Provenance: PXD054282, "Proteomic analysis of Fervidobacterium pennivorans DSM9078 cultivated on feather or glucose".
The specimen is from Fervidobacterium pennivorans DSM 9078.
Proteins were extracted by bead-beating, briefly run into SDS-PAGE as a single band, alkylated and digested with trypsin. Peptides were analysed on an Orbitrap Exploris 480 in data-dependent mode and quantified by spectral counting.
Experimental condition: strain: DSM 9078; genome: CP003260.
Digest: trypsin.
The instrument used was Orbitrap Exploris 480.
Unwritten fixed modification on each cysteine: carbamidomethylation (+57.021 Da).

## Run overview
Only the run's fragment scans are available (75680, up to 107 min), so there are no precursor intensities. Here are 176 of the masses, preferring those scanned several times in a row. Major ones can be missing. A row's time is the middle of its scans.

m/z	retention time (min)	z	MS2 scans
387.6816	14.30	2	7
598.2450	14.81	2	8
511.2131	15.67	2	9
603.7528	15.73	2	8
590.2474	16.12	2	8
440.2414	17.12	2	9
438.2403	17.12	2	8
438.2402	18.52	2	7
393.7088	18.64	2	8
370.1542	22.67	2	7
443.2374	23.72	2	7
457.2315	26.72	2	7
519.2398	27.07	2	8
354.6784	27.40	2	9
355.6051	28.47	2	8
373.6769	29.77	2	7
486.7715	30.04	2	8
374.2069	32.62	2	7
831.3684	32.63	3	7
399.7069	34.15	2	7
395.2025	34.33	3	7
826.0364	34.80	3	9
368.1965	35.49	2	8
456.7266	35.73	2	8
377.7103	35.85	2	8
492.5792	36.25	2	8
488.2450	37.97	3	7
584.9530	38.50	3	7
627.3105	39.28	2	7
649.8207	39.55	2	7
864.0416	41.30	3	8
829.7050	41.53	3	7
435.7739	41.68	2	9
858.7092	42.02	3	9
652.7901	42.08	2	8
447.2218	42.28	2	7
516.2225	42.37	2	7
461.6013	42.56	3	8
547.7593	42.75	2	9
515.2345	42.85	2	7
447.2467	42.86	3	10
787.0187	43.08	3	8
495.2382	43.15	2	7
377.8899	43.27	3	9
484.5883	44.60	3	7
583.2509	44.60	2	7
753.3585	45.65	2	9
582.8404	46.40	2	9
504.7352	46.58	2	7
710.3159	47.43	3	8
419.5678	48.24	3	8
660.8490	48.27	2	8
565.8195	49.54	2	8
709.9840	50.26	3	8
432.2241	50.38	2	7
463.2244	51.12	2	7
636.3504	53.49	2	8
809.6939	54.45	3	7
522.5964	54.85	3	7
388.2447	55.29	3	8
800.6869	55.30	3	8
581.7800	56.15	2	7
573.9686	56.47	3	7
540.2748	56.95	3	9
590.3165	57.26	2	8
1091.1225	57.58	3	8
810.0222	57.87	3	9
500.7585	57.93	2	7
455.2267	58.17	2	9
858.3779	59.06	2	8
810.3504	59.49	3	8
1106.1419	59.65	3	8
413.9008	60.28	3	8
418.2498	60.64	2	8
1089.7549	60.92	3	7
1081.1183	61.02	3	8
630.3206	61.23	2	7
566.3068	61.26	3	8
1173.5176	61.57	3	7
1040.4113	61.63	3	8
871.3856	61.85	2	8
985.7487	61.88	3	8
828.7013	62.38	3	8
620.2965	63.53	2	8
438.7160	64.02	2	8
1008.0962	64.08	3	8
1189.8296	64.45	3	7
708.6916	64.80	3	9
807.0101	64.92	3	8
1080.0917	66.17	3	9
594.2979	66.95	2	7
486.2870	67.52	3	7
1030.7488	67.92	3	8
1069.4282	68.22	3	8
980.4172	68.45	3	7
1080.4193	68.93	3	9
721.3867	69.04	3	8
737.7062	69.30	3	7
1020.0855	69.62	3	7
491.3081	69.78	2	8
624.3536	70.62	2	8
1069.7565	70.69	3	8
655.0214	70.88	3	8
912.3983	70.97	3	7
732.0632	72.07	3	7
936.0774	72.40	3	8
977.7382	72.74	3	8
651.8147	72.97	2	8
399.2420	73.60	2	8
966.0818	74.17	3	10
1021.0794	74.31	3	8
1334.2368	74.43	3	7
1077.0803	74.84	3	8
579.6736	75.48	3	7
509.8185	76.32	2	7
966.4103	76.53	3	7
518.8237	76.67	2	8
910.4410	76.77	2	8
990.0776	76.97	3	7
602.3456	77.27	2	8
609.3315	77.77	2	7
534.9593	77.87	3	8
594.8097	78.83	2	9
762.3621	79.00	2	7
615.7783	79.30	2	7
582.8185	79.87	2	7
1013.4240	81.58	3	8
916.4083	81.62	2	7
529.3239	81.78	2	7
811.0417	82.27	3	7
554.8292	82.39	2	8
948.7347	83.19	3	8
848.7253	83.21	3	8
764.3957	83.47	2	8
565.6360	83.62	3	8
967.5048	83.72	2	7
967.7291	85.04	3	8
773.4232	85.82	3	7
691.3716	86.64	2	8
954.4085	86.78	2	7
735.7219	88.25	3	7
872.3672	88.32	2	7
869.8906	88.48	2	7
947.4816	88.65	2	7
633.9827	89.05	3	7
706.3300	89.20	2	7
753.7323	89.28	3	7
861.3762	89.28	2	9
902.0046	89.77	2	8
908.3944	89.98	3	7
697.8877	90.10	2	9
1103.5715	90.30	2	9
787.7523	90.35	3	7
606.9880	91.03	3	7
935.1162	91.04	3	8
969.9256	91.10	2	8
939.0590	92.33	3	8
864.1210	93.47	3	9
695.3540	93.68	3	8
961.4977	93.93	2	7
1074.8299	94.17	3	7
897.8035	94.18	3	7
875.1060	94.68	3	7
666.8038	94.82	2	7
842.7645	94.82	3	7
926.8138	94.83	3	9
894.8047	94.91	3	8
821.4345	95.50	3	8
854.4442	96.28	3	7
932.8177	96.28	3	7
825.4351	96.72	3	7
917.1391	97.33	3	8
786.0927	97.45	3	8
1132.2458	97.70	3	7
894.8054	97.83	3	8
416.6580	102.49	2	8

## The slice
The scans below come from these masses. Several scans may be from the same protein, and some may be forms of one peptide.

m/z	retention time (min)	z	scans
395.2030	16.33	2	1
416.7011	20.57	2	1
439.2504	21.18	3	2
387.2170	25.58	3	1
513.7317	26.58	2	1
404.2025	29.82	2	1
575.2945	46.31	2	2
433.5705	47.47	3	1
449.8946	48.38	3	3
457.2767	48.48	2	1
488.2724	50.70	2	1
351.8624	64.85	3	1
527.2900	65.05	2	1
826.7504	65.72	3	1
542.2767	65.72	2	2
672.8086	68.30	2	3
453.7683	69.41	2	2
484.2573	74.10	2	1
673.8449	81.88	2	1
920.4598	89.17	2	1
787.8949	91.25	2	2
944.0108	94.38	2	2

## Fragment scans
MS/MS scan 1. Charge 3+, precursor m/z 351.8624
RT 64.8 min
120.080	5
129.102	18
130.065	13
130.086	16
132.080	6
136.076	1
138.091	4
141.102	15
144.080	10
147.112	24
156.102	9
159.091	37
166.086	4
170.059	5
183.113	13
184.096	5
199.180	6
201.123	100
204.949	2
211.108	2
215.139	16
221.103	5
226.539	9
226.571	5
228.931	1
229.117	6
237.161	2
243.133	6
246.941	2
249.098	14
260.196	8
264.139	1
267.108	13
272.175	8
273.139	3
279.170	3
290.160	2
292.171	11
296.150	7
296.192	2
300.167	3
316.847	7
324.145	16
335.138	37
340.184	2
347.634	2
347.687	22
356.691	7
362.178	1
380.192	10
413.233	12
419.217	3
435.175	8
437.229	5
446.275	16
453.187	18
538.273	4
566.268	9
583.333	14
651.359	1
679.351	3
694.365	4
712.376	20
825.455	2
Assigned peaks: 147.11: y1 +K | 260.20: y2 +I | 446.28: y3 +W | 583.33: y4 +H | 292.17: y4++ | 712.38: y5 +E | 356.69: y5++ | 825.46: y6 +I | 413.23: y6++ | 229.12: b2 +DL | 129.10: y1-H2O | 130.09: y1-NH3 | 694.37: y5-H2O | 347.69: y5-H2O++ | 211.11: b2-H2O | 201.12: a2 | 215.14: internal-IE-CO | 243.13: internal-IE | 249.10: internal-EH-H2O | 267.11: internal-EH | 296.15: internal-HW-CO | 324.15: internal-HW | 380.19: internal-IEH | 435.18: internal-EHW-H2O | 437.23: internal-HWI | 453.19: internal-EHW | 566.27: internal-IEHW | 159.09: imm W
Proposed peptide: DLIEHWIK - 99%

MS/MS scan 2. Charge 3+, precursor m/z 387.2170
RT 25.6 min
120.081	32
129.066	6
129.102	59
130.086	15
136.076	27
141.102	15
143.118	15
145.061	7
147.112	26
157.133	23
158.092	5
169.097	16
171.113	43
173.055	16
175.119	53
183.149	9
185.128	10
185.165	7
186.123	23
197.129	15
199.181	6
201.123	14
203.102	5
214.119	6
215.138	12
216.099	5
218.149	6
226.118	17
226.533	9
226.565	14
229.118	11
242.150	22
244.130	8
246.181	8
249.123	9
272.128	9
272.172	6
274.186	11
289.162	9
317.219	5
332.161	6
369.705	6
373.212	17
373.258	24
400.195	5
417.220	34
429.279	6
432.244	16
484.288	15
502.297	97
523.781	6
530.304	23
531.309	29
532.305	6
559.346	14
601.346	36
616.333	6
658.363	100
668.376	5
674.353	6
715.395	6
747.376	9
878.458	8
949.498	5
Assigned peaks: 147.11: y1 +K | 373.21: y3 +PE | 616.33: y5 +KD | 715.40: y6 +V | 878.46: y7 +Y | 949.50: y8 +A | 523.78: y9++ +P | 129.10: y1-H2O | 130.09: y1-NH3 | 183.15: a2 | 136.08: imm Y
Proposed peptide: IPAYVKDPEK - 90%

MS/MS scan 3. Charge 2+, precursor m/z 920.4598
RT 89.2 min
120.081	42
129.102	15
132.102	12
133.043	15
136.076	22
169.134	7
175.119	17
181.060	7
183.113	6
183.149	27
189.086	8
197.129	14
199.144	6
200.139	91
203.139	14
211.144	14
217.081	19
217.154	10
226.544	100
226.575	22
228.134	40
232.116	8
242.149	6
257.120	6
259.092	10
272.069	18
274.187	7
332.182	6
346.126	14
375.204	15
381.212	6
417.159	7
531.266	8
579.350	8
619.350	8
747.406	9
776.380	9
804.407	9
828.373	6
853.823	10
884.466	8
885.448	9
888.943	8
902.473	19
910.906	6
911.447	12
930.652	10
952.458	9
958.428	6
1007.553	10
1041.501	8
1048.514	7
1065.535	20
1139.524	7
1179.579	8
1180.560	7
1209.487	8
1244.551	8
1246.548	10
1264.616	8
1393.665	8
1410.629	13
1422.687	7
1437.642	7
Assigned peaks: 132.10: y1 +L | 203.14: y2 +A | 332.18: y3 +E | 228.13: b2 +NI | 375.20: b3 +F | 902.47: b8 | 1065.54: b9 +Y | 1179.58: b10 +N | 884.47: b8-H2O | 885.45: b8-NH3 | 1048.51: b9-NH3 | 200.14: a2 | 911.45: parent-H2O++ | 346.13: internal-SEE | 417.16: internal-SEEA | 120.08: imm F | 136.08: imm Y
Proposed peptide: NIFNGDKLYNLSEEAL - 99%

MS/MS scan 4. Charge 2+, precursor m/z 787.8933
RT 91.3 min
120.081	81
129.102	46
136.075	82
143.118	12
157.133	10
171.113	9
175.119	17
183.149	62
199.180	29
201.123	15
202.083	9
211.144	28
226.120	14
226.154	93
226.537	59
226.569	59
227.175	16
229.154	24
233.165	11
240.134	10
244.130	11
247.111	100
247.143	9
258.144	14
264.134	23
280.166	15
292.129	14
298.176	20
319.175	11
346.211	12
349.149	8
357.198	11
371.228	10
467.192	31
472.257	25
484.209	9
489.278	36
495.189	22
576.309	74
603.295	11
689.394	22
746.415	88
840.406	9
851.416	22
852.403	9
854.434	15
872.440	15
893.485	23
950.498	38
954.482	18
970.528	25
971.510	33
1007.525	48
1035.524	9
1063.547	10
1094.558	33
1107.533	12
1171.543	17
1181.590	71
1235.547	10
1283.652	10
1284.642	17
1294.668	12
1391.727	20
Assigned peaks: 247.11: y2 +PM | 472.26: y4 +PK | 603.30: y5 +M | 851.42: y7 +TF | 950.50: y8 +V | 1283.65: y11 +GYL | 292.13: b2 +QY | 349.15: b3 +G | 357.20: y3-H2O | 495.19: b4-NH3 | 954.48: b8-H2O | 264.13: a2 | 120.08: imm F | 136.08: imm Y
Proposed peptide: QYGYLVTFMPKPM - 99%

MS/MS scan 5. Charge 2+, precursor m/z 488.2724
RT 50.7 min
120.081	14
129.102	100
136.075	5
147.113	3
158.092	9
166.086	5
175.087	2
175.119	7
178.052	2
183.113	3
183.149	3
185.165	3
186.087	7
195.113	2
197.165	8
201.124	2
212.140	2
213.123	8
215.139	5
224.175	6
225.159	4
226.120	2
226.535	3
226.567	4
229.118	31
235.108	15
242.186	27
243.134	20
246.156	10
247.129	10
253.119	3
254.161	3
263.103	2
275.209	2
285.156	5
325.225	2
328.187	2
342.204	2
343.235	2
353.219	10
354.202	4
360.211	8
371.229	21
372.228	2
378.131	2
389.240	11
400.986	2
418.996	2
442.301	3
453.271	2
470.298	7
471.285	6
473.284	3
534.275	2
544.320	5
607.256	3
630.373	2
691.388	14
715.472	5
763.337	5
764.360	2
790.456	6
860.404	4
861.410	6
Assigned peaks: 175.12: y1 +R | 473.28: y4 +LAN | 544.32: y5 +A | 691.39: y6 +F | 790.46: y7 +V | 186.09: b2 +NA | 285.16: b3 +V | 158.09: a2 | 120.08: imm F
Proposed peptide: NAVFALANR - 80%

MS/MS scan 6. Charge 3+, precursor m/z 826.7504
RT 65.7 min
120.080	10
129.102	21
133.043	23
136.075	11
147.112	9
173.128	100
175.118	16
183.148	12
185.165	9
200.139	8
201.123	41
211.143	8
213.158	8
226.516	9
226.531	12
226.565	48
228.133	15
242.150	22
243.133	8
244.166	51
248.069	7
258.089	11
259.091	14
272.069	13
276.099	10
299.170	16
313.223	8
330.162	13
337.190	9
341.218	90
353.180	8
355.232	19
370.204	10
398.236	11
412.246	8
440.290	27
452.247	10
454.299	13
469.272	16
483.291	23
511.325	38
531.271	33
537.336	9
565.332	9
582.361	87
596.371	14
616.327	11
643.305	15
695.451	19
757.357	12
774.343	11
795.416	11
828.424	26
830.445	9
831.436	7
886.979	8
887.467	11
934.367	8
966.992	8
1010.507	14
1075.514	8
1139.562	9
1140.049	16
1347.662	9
Assigned peaks: 147.11: y1 +K | 244.17: y2 +P | 1347.66: y11 | 830.45: y14++ +ALK | 886.98: y15++ +I | 966.99: y16++ +C | 1010.51: y17++ +S | 1139.56: y19++ +EE | 201.12: b2 +SL | 330.16: b3 +E | 129.10: y1-H2O | 173.13: a2 | 313.22: internal-ALK | 120.08: imm F | 133.04: imm C(cam)
Proposed peptide: SLEESCIALKNNHEFLTTFPK - 90%

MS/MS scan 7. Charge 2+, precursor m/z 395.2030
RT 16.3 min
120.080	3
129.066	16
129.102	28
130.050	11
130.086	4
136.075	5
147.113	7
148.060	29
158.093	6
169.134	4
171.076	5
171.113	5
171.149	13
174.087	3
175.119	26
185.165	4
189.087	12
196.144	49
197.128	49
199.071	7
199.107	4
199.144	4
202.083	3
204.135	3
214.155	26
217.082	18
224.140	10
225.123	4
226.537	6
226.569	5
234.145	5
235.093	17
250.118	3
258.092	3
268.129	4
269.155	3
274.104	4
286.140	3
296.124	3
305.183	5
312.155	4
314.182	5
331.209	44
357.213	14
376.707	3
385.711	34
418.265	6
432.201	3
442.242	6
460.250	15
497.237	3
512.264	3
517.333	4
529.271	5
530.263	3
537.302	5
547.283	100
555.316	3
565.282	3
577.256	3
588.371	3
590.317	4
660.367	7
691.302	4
Assigned peaks: nothing assigned
Proposed peptide: no peptide assigned

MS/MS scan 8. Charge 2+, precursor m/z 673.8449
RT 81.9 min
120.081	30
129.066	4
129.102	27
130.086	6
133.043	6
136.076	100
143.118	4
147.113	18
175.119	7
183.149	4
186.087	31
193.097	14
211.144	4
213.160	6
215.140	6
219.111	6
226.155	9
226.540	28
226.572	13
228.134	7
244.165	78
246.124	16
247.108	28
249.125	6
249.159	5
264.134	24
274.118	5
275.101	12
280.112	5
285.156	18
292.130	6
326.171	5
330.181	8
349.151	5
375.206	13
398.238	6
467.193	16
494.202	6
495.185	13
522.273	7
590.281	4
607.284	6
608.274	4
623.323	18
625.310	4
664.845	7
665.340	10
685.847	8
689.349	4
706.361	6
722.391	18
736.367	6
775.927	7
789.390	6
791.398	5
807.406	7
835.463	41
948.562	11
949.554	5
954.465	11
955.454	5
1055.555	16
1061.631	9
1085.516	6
Compared with scan 4, this peptide measures about 228.10 Da lighter. Shared peaks include scan 4's b2 and b3. Shifted by that mass: that scan's y4 to 244.17 (y2 here), y5 to 375.21 (y3 here), y7 to 623.32 (y5 here), y8 to 722.39 (y6 here), y11 to 1055.56 (y9 here).
Assigned peaks: 147.11: y1 +K | 244.17: y2 +P | 375.21: y3 +M | 522.27: y4 +F | 623.32: y5 +T | 722.39: y6 +V | 1055.56: y9 +GYL | 292.13: b2 +QY | 349.15: b3 +G | 129.10: y1-H2O | 130.09: y1-NH3 | 226.16: y2-H2O | 274.12: b2-H2O | 275.10: b2-NH3 | 494.20: b4-H2O | 495.19: b4-NH3 | 607.28: b5-H2O | 608.27: b5-NH3 | 706.36: b6-H2O | 807.41: b7-H2O | 954.47: b8-H2O | 955.45: b8-NH3 | 1085.52: b9-H2O | 264.13: a2 | 664.85: parent-H2O++ | 213.16: internal-LV | 249.13: internal-TF | 120.08: imm F | 136.08: imm Y
Proposed peptide: QYGYLVTFMPK - 99%

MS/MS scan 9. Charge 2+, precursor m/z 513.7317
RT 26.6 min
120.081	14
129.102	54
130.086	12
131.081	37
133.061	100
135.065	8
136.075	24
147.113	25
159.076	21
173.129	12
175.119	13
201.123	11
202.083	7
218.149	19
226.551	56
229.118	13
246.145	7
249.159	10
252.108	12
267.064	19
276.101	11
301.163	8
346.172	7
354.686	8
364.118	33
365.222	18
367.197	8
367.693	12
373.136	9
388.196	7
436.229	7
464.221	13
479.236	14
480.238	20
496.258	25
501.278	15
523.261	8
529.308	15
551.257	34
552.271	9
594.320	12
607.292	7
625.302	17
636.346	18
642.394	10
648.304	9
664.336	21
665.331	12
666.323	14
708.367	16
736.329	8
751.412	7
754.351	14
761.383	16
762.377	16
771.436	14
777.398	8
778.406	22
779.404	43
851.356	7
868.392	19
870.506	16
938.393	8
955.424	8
Assigned peaks: nothing assigned
Proposed peptide: no peptide assigned

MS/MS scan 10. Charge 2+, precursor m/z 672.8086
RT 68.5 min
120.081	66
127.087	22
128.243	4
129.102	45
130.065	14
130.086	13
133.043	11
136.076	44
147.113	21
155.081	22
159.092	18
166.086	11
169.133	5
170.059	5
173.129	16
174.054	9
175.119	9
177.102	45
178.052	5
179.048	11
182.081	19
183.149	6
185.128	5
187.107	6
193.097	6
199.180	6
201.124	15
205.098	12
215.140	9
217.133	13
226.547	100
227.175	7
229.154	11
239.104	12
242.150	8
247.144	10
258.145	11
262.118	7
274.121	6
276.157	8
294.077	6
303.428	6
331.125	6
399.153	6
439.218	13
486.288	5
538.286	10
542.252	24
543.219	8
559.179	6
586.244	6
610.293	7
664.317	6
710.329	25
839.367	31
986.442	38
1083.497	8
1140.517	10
Assigned peaks: 147.11: y1 +K | 276.16: y2 +E | 439.22: y3 +Y | 538.29: y4 +V | 710.33: y6 +GD | 986.44: y8 +FE | 1083.50: y9 +P | 542.25: y9++ | 1140.52: y10 +G | 205.10: b2 +GF | 262.12: b3 +G | 129.10: y1-H2O | 130.09: y1-NH3 | 258.15: y2-H2O | 177.10: a2 | 127.09: internal-GP-CO | 155.08: internal-GP | 120.08: imm F | 136.08: imm Y
Proposed peptide: GFGPFEGDVYEK - 99%

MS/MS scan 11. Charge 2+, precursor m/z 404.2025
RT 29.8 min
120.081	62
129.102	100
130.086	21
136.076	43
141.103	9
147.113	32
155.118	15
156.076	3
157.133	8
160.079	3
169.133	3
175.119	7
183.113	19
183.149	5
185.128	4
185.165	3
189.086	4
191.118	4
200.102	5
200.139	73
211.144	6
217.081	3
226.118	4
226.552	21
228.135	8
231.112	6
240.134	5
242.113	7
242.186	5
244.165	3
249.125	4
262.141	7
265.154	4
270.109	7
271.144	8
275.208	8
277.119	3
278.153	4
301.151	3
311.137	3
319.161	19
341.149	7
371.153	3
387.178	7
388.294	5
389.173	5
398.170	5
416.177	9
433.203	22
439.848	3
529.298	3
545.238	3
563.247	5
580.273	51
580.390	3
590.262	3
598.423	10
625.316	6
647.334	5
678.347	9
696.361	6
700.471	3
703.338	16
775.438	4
Assigned peaks: 147.11: y1 +K | 262.14: y2 +D | 319.16: y3 +G | 433.20: y4 +N | 580.27: y5 +F | 228.14: b2 +NI | 129.10: y1-H2O | 130.09: y1-NH3 | 301.15: y3-H2O | 416.18: y4-NH3 | 563.25: y5-NH3 | 200.14: a2 | 120.08: imm F
Proposed peptide: NIFNGDK - 99%

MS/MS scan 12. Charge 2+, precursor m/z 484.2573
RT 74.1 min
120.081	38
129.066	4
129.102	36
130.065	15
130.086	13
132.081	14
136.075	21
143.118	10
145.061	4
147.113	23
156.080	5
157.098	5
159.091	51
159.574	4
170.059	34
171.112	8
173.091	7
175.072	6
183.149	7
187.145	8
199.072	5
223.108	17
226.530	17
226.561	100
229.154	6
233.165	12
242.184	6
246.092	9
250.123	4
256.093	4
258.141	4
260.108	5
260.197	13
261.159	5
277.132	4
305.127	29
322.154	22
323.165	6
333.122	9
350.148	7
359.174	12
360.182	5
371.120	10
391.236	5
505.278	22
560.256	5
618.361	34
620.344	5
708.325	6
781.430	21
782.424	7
Assigned peaks: 147.11: y1 +K | 260.20: y2 +L | 391.24: y3 +M | 505.28: y5 +GG | 618.36: y6 +I | 781.43: y7 +Y | 350.15: b2 +WY | 708.33: b6 | 129.10: y1-H2O | 130.09: y1-NH3 | 242.18: y2-H2O | 322.15: a2 | 246.09: internal-GGM | 359.17: internal-IGGM | 136.08: imm Y | 159.09: imm W
Proposed peptide: WYIGGMLK - 99%

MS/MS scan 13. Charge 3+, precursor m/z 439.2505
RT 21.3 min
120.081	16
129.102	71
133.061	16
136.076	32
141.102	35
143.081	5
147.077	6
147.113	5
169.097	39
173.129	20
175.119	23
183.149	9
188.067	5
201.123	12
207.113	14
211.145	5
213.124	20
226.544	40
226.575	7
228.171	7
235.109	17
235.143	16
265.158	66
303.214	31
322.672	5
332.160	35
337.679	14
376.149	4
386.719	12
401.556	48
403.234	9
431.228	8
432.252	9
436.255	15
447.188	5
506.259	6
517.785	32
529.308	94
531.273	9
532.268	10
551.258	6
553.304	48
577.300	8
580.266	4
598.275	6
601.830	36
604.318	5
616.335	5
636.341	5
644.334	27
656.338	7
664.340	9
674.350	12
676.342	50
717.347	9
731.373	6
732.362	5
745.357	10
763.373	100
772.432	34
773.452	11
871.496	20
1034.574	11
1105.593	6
Relative to scan 2, the neutral mass is about 156.10 Da heavier. Shifted by that mass: that scan's y1 to 303.21 (y2 here), y3 to 529.31 (y4 here), y5 to 772.43 (y6 here), y6 to 871.50 (y7 here), y7 to 1034.57 (y8 here).
Assigned peaks: 175.12: y1 +R | 303.21: y2 +K | 432.25: y3 +E | 529.31: y4 +P | 265.16: y4++ | 644.33: y5 +D | 322.67: y5++ | 772.43: y6 +K | 386.72: y6++ | 871.50: y7 +V | 436.26: y7++ | 1034.57: y8 +Y | 517.79: y8++ | 1105.59: y9 +A | 553.30: y9++ | 601.83: y10++ +P | 401.56: y10+++ | 211.15: b2 +IP | 183.15: a2 | 141.10: internal-PA-CO | 169.10: internal-PA | 207.11: internal-AY-CO | 228.17: internal-VK | 235.11: internal-AY | 332.16: internal-PAY | 431.23: internal-PAYV | 506.26: internal-YVKD | 674.35: internal-PAYVKD | 136.08: imm Y
Proposed peptide: IPAYVKDPEKR - 99%

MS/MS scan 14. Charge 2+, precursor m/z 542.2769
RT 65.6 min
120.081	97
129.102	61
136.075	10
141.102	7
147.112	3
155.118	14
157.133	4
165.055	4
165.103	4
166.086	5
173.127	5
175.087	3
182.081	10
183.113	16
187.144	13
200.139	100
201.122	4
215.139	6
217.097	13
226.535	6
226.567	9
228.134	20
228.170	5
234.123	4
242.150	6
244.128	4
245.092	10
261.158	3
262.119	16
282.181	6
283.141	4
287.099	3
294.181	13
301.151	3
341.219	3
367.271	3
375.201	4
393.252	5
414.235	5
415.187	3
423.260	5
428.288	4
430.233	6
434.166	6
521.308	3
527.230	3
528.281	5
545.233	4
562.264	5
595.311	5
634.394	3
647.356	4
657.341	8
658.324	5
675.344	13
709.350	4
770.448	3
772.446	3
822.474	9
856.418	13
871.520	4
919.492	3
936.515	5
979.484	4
Relative to scan 11, this peptide measures about 276.15 Da heavier. Shared peaks include scan 11's b2. Moved by the same mass: that scan's y1 to 423.26 (y3 here), y3 to 595.31 (y5 here), y4 to 709.35 (y6 here), y5 to 856.42 (y7 here).
Assigned peaks: 182.08: y1 +Y | 423.26: y3 +KL | 595.31: y5 +GD | 709.35: y6 +N | 856.42: y7 +F | 228.13: b2 +NI | 375.20: b3 +F | 200.14: a2 | 234.12: internal-FN-CO | 244.13: internal-DK | 261.16: internal-IF | 262.12: internal-FN | 287.10: internal-NGD | 301.15: internal-GDK | 414.24: internal-GDKL | 434.17: internal-FNGD | 120.08: imm F | 136.08: imm Y
Proposed peptide: NIFNGDKLY - 70%

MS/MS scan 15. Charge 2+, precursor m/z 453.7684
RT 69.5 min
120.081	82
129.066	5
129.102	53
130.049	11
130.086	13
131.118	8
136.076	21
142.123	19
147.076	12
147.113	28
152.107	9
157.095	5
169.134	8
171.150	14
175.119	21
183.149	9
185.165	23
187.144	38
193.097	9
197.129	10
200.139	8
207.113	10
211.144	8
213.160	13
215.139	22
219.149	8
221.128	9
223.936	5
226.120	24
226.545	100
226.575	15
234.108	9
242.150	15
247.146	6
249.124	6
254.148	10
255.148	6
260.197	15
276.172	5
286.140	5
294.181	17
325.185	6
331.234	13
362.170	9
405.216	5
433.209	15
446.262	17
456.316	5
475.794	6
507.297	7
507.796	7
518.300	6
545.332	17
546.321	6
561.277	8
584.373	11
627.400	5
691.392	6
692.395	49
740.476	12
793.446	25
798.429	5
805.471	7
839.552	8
Assigned peaks: 147.11: y1 +K | 260.20: y2 +L | 331.23: y3 +A | 446.26: y4 +D | 545.33: y5 +V | 692.40: y6 +F | 793.45: y7 +T | 215.14: b2 +LT | 129.10: y1-H2O | 130.09: y1-NH3 | 197.13: b2-H2O | 187.14: a2 | 286.14: internal-VDA | 362.17: internal-FVD | 433.21: internal-FVDA | 120.08: imm F
Proposed peptide: LTFVDALK - 99%

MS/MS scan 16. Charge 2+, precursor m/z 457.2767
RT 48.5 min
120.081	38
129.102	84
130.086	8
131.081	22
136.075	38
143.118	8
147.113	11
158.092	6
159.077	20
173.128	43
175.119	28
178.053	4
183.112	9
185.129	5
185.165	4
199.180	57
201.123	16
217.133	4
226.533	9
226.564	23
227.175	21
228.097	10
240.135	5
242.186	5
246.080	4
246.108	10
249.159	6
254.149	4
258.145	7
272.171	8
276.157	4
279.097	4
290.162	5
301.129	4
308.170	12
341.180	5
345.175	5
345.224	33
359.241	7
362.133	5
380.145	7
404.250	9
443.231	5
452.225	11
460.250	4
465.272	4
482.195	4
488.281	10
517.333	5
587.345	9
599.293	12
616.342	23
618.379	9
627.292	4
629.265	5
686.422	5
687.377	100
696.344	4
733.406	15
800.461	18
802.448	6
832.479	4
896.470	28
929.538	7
Assigned peaks: 175.12: y1 +R | 345.22: y3 +GI | 460.25: y4 +D | 616.34: y6 +GV | 687.38: y7 +A | 800.46: y8 +L | 227.18: b2 +IL | 158.09: y1-NH3 | 199.18: a2
Proposed peptide: ILAGVDGIR - 99%

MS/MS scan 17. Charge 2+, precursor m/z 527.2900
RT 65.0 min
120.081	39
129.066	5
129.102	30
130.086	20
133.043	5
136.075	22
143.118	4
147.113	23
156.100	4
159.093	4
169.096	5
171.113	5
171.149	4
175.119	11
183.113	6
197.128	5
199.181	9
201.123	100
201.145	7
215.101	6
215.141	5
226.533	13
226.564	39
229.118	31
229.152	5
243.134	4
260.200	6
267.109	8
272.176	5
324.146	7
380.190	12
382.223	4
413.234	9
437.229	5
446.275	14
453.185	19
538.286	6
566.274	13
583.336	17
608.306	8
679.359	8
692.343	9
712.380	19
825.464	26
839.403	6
The same neutral mass as scan 1, at another charge and at about the same time. The peaks in common include that scan's b2, y1, y2, y3, y4, y5, y6 and y6++.
Assigned peaks: 147.11: y1 +K | 260.20: y2 +I | 446.28: y3 +W | 583.34: y4 +H | 712.38: y5 +E | 825.46: y6 +I | 413.23: y6++ | 229.12: b2 +DL | 608.31: b5 +IEH | 129.10: y1-H2O | 130.09: y1-NH3 | 201.12: a2 | 215.14: internal-IE-CO | 243.13: internal-IE | 267.11: internal-EH | 324.15: internal-HW | 437.23: internal-HWI | 566.27: internal-IEHW | 159.09: imm W
Proposed peptide: DLIEHWIK - 99%

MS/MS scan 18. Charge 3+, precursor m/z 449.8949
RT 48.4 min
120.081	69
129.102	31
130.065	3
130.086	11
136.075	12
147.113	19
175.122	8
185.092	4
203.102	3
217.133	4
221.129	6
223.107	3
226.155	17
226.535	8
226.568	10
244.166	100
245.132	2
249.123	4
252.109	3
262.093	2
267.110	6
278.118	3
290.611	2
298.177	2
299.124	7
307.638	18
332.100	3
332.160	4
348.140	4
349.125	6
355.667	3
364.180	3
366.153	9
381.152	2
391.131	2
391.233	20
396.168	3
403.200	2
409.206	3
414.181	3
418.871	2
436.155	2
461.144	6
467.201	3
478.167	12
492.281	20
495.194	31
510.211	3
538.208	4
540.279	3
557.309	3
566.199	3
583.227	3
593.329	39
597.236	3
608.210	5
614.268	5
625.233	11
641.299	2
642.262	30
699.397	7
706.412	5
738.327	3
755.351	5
Assigned peaks: 147.11: y1 +K | 244.17: y2 +P | 391.23: y3 +F | 492.28: y4 +T | 593.33: y5 +T | 706.41: y6 +L | 366.15: b3 +NNH | 495.19: b4 +E | 642.26: b5 +F | 755.35: b6 +L | 129.10: y1-H2O | 130.09: y1-NH3 | 226.16: y2-H2O | 348.14: b3-H2O | 349.13: b3-NH3 | 478.17: b4-NH3 | 625.23: b5-NH3 | 738.33: b6-NH3 | 467.20: a4 | 614.27: a5 | 185.09: internal-TT-H2O | 203.10: internal-TT | 221.13: internal-TF-CO | 249.12: internal-TF | 252.11: internal-NH | 267.11: internal-HE | 381.15: internal-NHE | 120.08: imm F
Proposed peptide: NNHEFLTTFPK - 99%

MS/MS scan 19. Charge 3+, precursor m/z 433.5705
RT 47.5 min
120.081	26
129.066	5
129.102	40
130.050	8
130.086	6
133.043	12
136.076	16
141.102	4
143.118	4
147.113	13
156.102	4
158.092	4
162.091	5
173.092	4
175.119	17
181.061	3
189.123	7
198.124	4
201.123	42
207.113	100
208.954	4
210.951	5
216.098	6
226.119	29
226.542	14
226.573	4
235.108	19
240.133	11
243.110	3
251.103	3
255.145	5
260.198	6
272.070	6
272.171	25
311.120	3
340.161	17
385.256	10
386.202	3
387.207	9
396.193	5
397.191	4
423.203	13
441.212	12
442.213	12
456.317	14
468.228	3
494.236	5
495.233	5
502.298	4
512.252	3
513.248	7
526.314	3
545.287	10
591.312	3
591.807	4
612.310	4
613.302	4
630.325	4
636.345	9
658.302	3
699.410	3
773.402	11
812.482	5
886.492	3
Assigned peaks: 175.12: y1 +R | 636.35: y5 | 773.40: y6 +H | 387.21: y6++ | 886.49: y7 +I | 158.09: y1-NH3 | 591.31: y10-H2O++ | 591.81: y10-NH3++ | 396.19: b4-NH3 | 120.08: imm F
Proposed peptide: VQNAIHNLFSR - 90%

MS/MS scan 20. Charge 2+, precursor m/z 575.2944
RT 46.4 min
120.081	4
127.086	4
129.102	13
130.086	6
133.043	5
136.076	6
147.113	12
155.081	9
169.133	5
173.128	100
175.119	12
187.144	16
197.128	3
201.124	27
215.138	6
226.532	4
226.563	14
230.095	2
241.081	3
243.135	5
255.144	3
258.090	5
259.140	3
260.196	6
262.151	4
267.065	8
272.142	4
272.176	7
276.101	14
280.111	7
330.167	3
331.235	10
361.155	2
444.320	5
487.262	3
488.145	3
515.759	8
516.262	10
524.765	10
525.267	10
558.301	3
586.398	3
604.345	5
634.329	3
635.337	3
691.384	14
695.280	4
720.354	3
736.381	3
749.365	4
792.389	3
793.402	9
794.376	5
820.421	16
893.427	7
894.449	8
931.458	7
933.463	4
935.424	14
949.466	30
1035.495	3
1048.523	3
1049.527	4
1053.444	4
Relative to scan 6, the neutral mass is about 1328.66 Da lighter. The peaks in common include scan 6's b2, b3 and y1.
Assigned peaks: 147.11: y1 +K | 260.20: y2 +L | 331.24: y3 +A | 444.32: y4 +I | 604.35: y5 +C | 691.38: y6 +S | 820.42: y7 +E | 949.47: y8 +E | 201.12: b2 +SL | 330.17: b3 +E | 129.10: y1-H2O | 130.09: y1-NH3 | 931.46: y8-H2O | 173.13: a2 | 215.14: internal-LE-CO | 243.14: internal-LE | 361.16: internal-SCI | 133.04: imm C(cam)
Proposed peptide: SLEESCIALK - 99%

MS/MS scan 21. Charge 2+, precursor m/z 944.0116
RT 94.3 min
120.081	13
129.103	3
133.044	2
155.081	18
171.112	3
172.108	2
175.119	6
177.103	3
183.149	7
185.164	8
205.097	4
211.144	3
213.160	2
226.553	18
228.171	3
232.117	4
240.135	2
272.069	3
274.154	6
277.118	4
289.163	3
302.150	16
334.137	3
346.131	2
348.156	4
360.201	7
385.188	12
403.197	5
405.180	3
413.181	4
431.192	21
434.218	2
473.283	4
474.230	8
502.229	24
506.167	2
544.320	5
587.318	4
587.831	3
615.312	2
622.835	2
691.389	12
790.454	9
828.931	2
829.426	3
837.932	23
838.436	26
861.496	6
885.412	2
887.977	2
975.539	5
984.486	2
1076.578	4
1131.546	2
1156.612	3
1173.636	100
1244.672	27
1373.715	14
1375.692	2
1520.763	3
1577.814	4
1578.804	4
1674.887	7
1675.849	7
Assigned peaks: 175.12: y1 +R | 289.16: y2 +N | 360.20: y3 +A | 473.28: y4 +L | 544.32: y5 +A | 691.39: y6 +F | 790.45: y7 +V | 861.50: y8 +A | 975.54: y9 +N | 1076.58: y10 +T | 1173.64: y11 +P | 587.32: y11++ | 1244.67: y12 +A | 622.84: y12++ | 1373.72: y13 +E | 1520.76: y14 +F | 1577.81: y15 +G | 1674.89: y16 +P | 837.93: y16++ | 213.16: b2 +LV | 1156.61: y11-NH3 | 828.93: y16-H2O++ | 829.43: y16-NH3++ | 185.16: a2 | 155.08: internal-PG | 171.11: internal-AV | 177.10: internal-GF-CO | 205.10: internal-GF | 277.12: internal-FE | 302.15: internal-PGF | 334.14: internal-GFE | 348.16: internal-FEA | 405.18: internal-GFEA | 431.19: internal-PGFE | 502.23: internal-PGFEA | 120.08: imm F | 838.44: y16++ iso1
Proposed peptide: LVPGFEAPTNAVFALANR - 99%

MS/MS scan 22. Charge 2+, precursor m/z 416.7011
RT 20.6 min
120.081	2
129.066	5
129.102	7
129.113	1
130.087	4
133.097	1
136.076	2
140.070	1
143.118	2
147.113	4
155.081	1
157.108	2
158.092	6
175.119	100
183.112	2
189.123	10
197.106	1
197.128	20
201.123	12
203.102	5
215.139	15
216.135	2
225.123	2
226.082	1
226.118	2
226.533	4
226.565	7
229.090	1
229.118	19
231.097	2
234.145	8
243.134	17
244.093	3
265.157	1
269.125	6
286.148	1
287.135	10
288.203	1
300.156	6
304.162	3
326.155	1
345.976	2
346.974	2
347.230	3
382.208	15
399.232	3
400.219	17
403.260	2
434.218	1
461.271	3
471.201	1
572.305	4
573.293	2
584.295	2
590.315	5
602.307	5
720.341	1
Assigned peaks: nothing assigned
Proposed peptide: none found

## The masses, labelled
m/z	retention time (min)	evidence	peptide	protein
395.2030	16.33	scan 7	unlabelled	-
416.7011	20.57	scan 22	unlabelled	-
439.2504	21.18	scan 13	IPAYVKDPEKR	Glutamine synthetase, type I (H9UEH6)
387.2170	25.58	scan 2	IPAYVKDPEK	Glutamine synthetase, type I (H9UEH6)
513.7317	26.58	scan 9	unlabelled	-
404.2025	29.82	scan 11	NIFNGDK	Glutamine synthetase, type I (H9UEH6)
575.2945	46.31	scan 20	SLEESCIALK	Glutamine synthetase, type I (H9UEH6)
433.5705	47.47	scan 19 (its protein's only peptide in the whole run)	VQNAIHNLFSR	Domain HDIG-containing protein (H9UBW5) (rests on one peptide)
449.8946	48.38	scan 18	NNHEFLTTFPK	Glutamine synthetase, type I (H9UEH6)
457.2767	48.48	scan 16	ILAGVDGIR	Glutamine synthetase, type I (H9UEH6)
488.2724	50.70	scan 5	NAVFALANR (uncertain)	Glutamine synthetase, type I (H9UEH6), if the peptide is right
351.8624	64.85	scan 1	DLIEHWIK	Glutamine synthetase, type I (H9UEH6)
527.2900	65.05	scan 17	DLIEHWIK	Glutamine synthetase, type I (H9UEH6)
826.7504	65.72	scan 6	SLEESCIALKNNHEFLTTFPK	Glutamine synthetase, type I (H9UEH6)
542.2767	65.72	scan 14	NIFNGDKLY (uncertain)	Glutamine synthetase, type I (H9UEH6), if the peptide is right
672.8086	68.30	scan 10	GFGPFEGDVYEK	Glutamine synthetase, type I (H9UEH6)
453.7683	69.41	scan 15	LTFVDALK	Glutamine synthetase, type I (H9UEH6)
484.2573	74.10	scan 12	WYIGGMLK	Glutamine synthetase, type I (H9UEH6)
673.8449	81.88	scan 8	QYGYLVTFMPK	Glutamine synthetase, type I (H9UEH6)
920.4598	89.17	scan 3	NIFNGDKLYNLSEEAL	Glutamine synthetase, type I (H9UEH6)
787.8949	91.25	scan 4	QYGYLVTFMPKPM	Glutamine synthetase, type I (H9UEH6)
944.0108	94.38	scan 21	LVPGFEAPTNAVFALANR	Glutamine synthetase, type I (H9UEH6)

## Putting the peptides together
- Scans 1, 2, 3, 4, 6, 8, 10, 11, 12, 13, 15, 16, 17, 18, 20 and 21: 15 peptides of Glutamine synthetase, type I (Ferpe_1870, H9UEH6). These scans cover residues 215-222, 240-252, 272-295, 314-331, 337-347, 368-376, 385-396 and 404-432 of its 456 residues. Scans 5 and 14 may belong here too.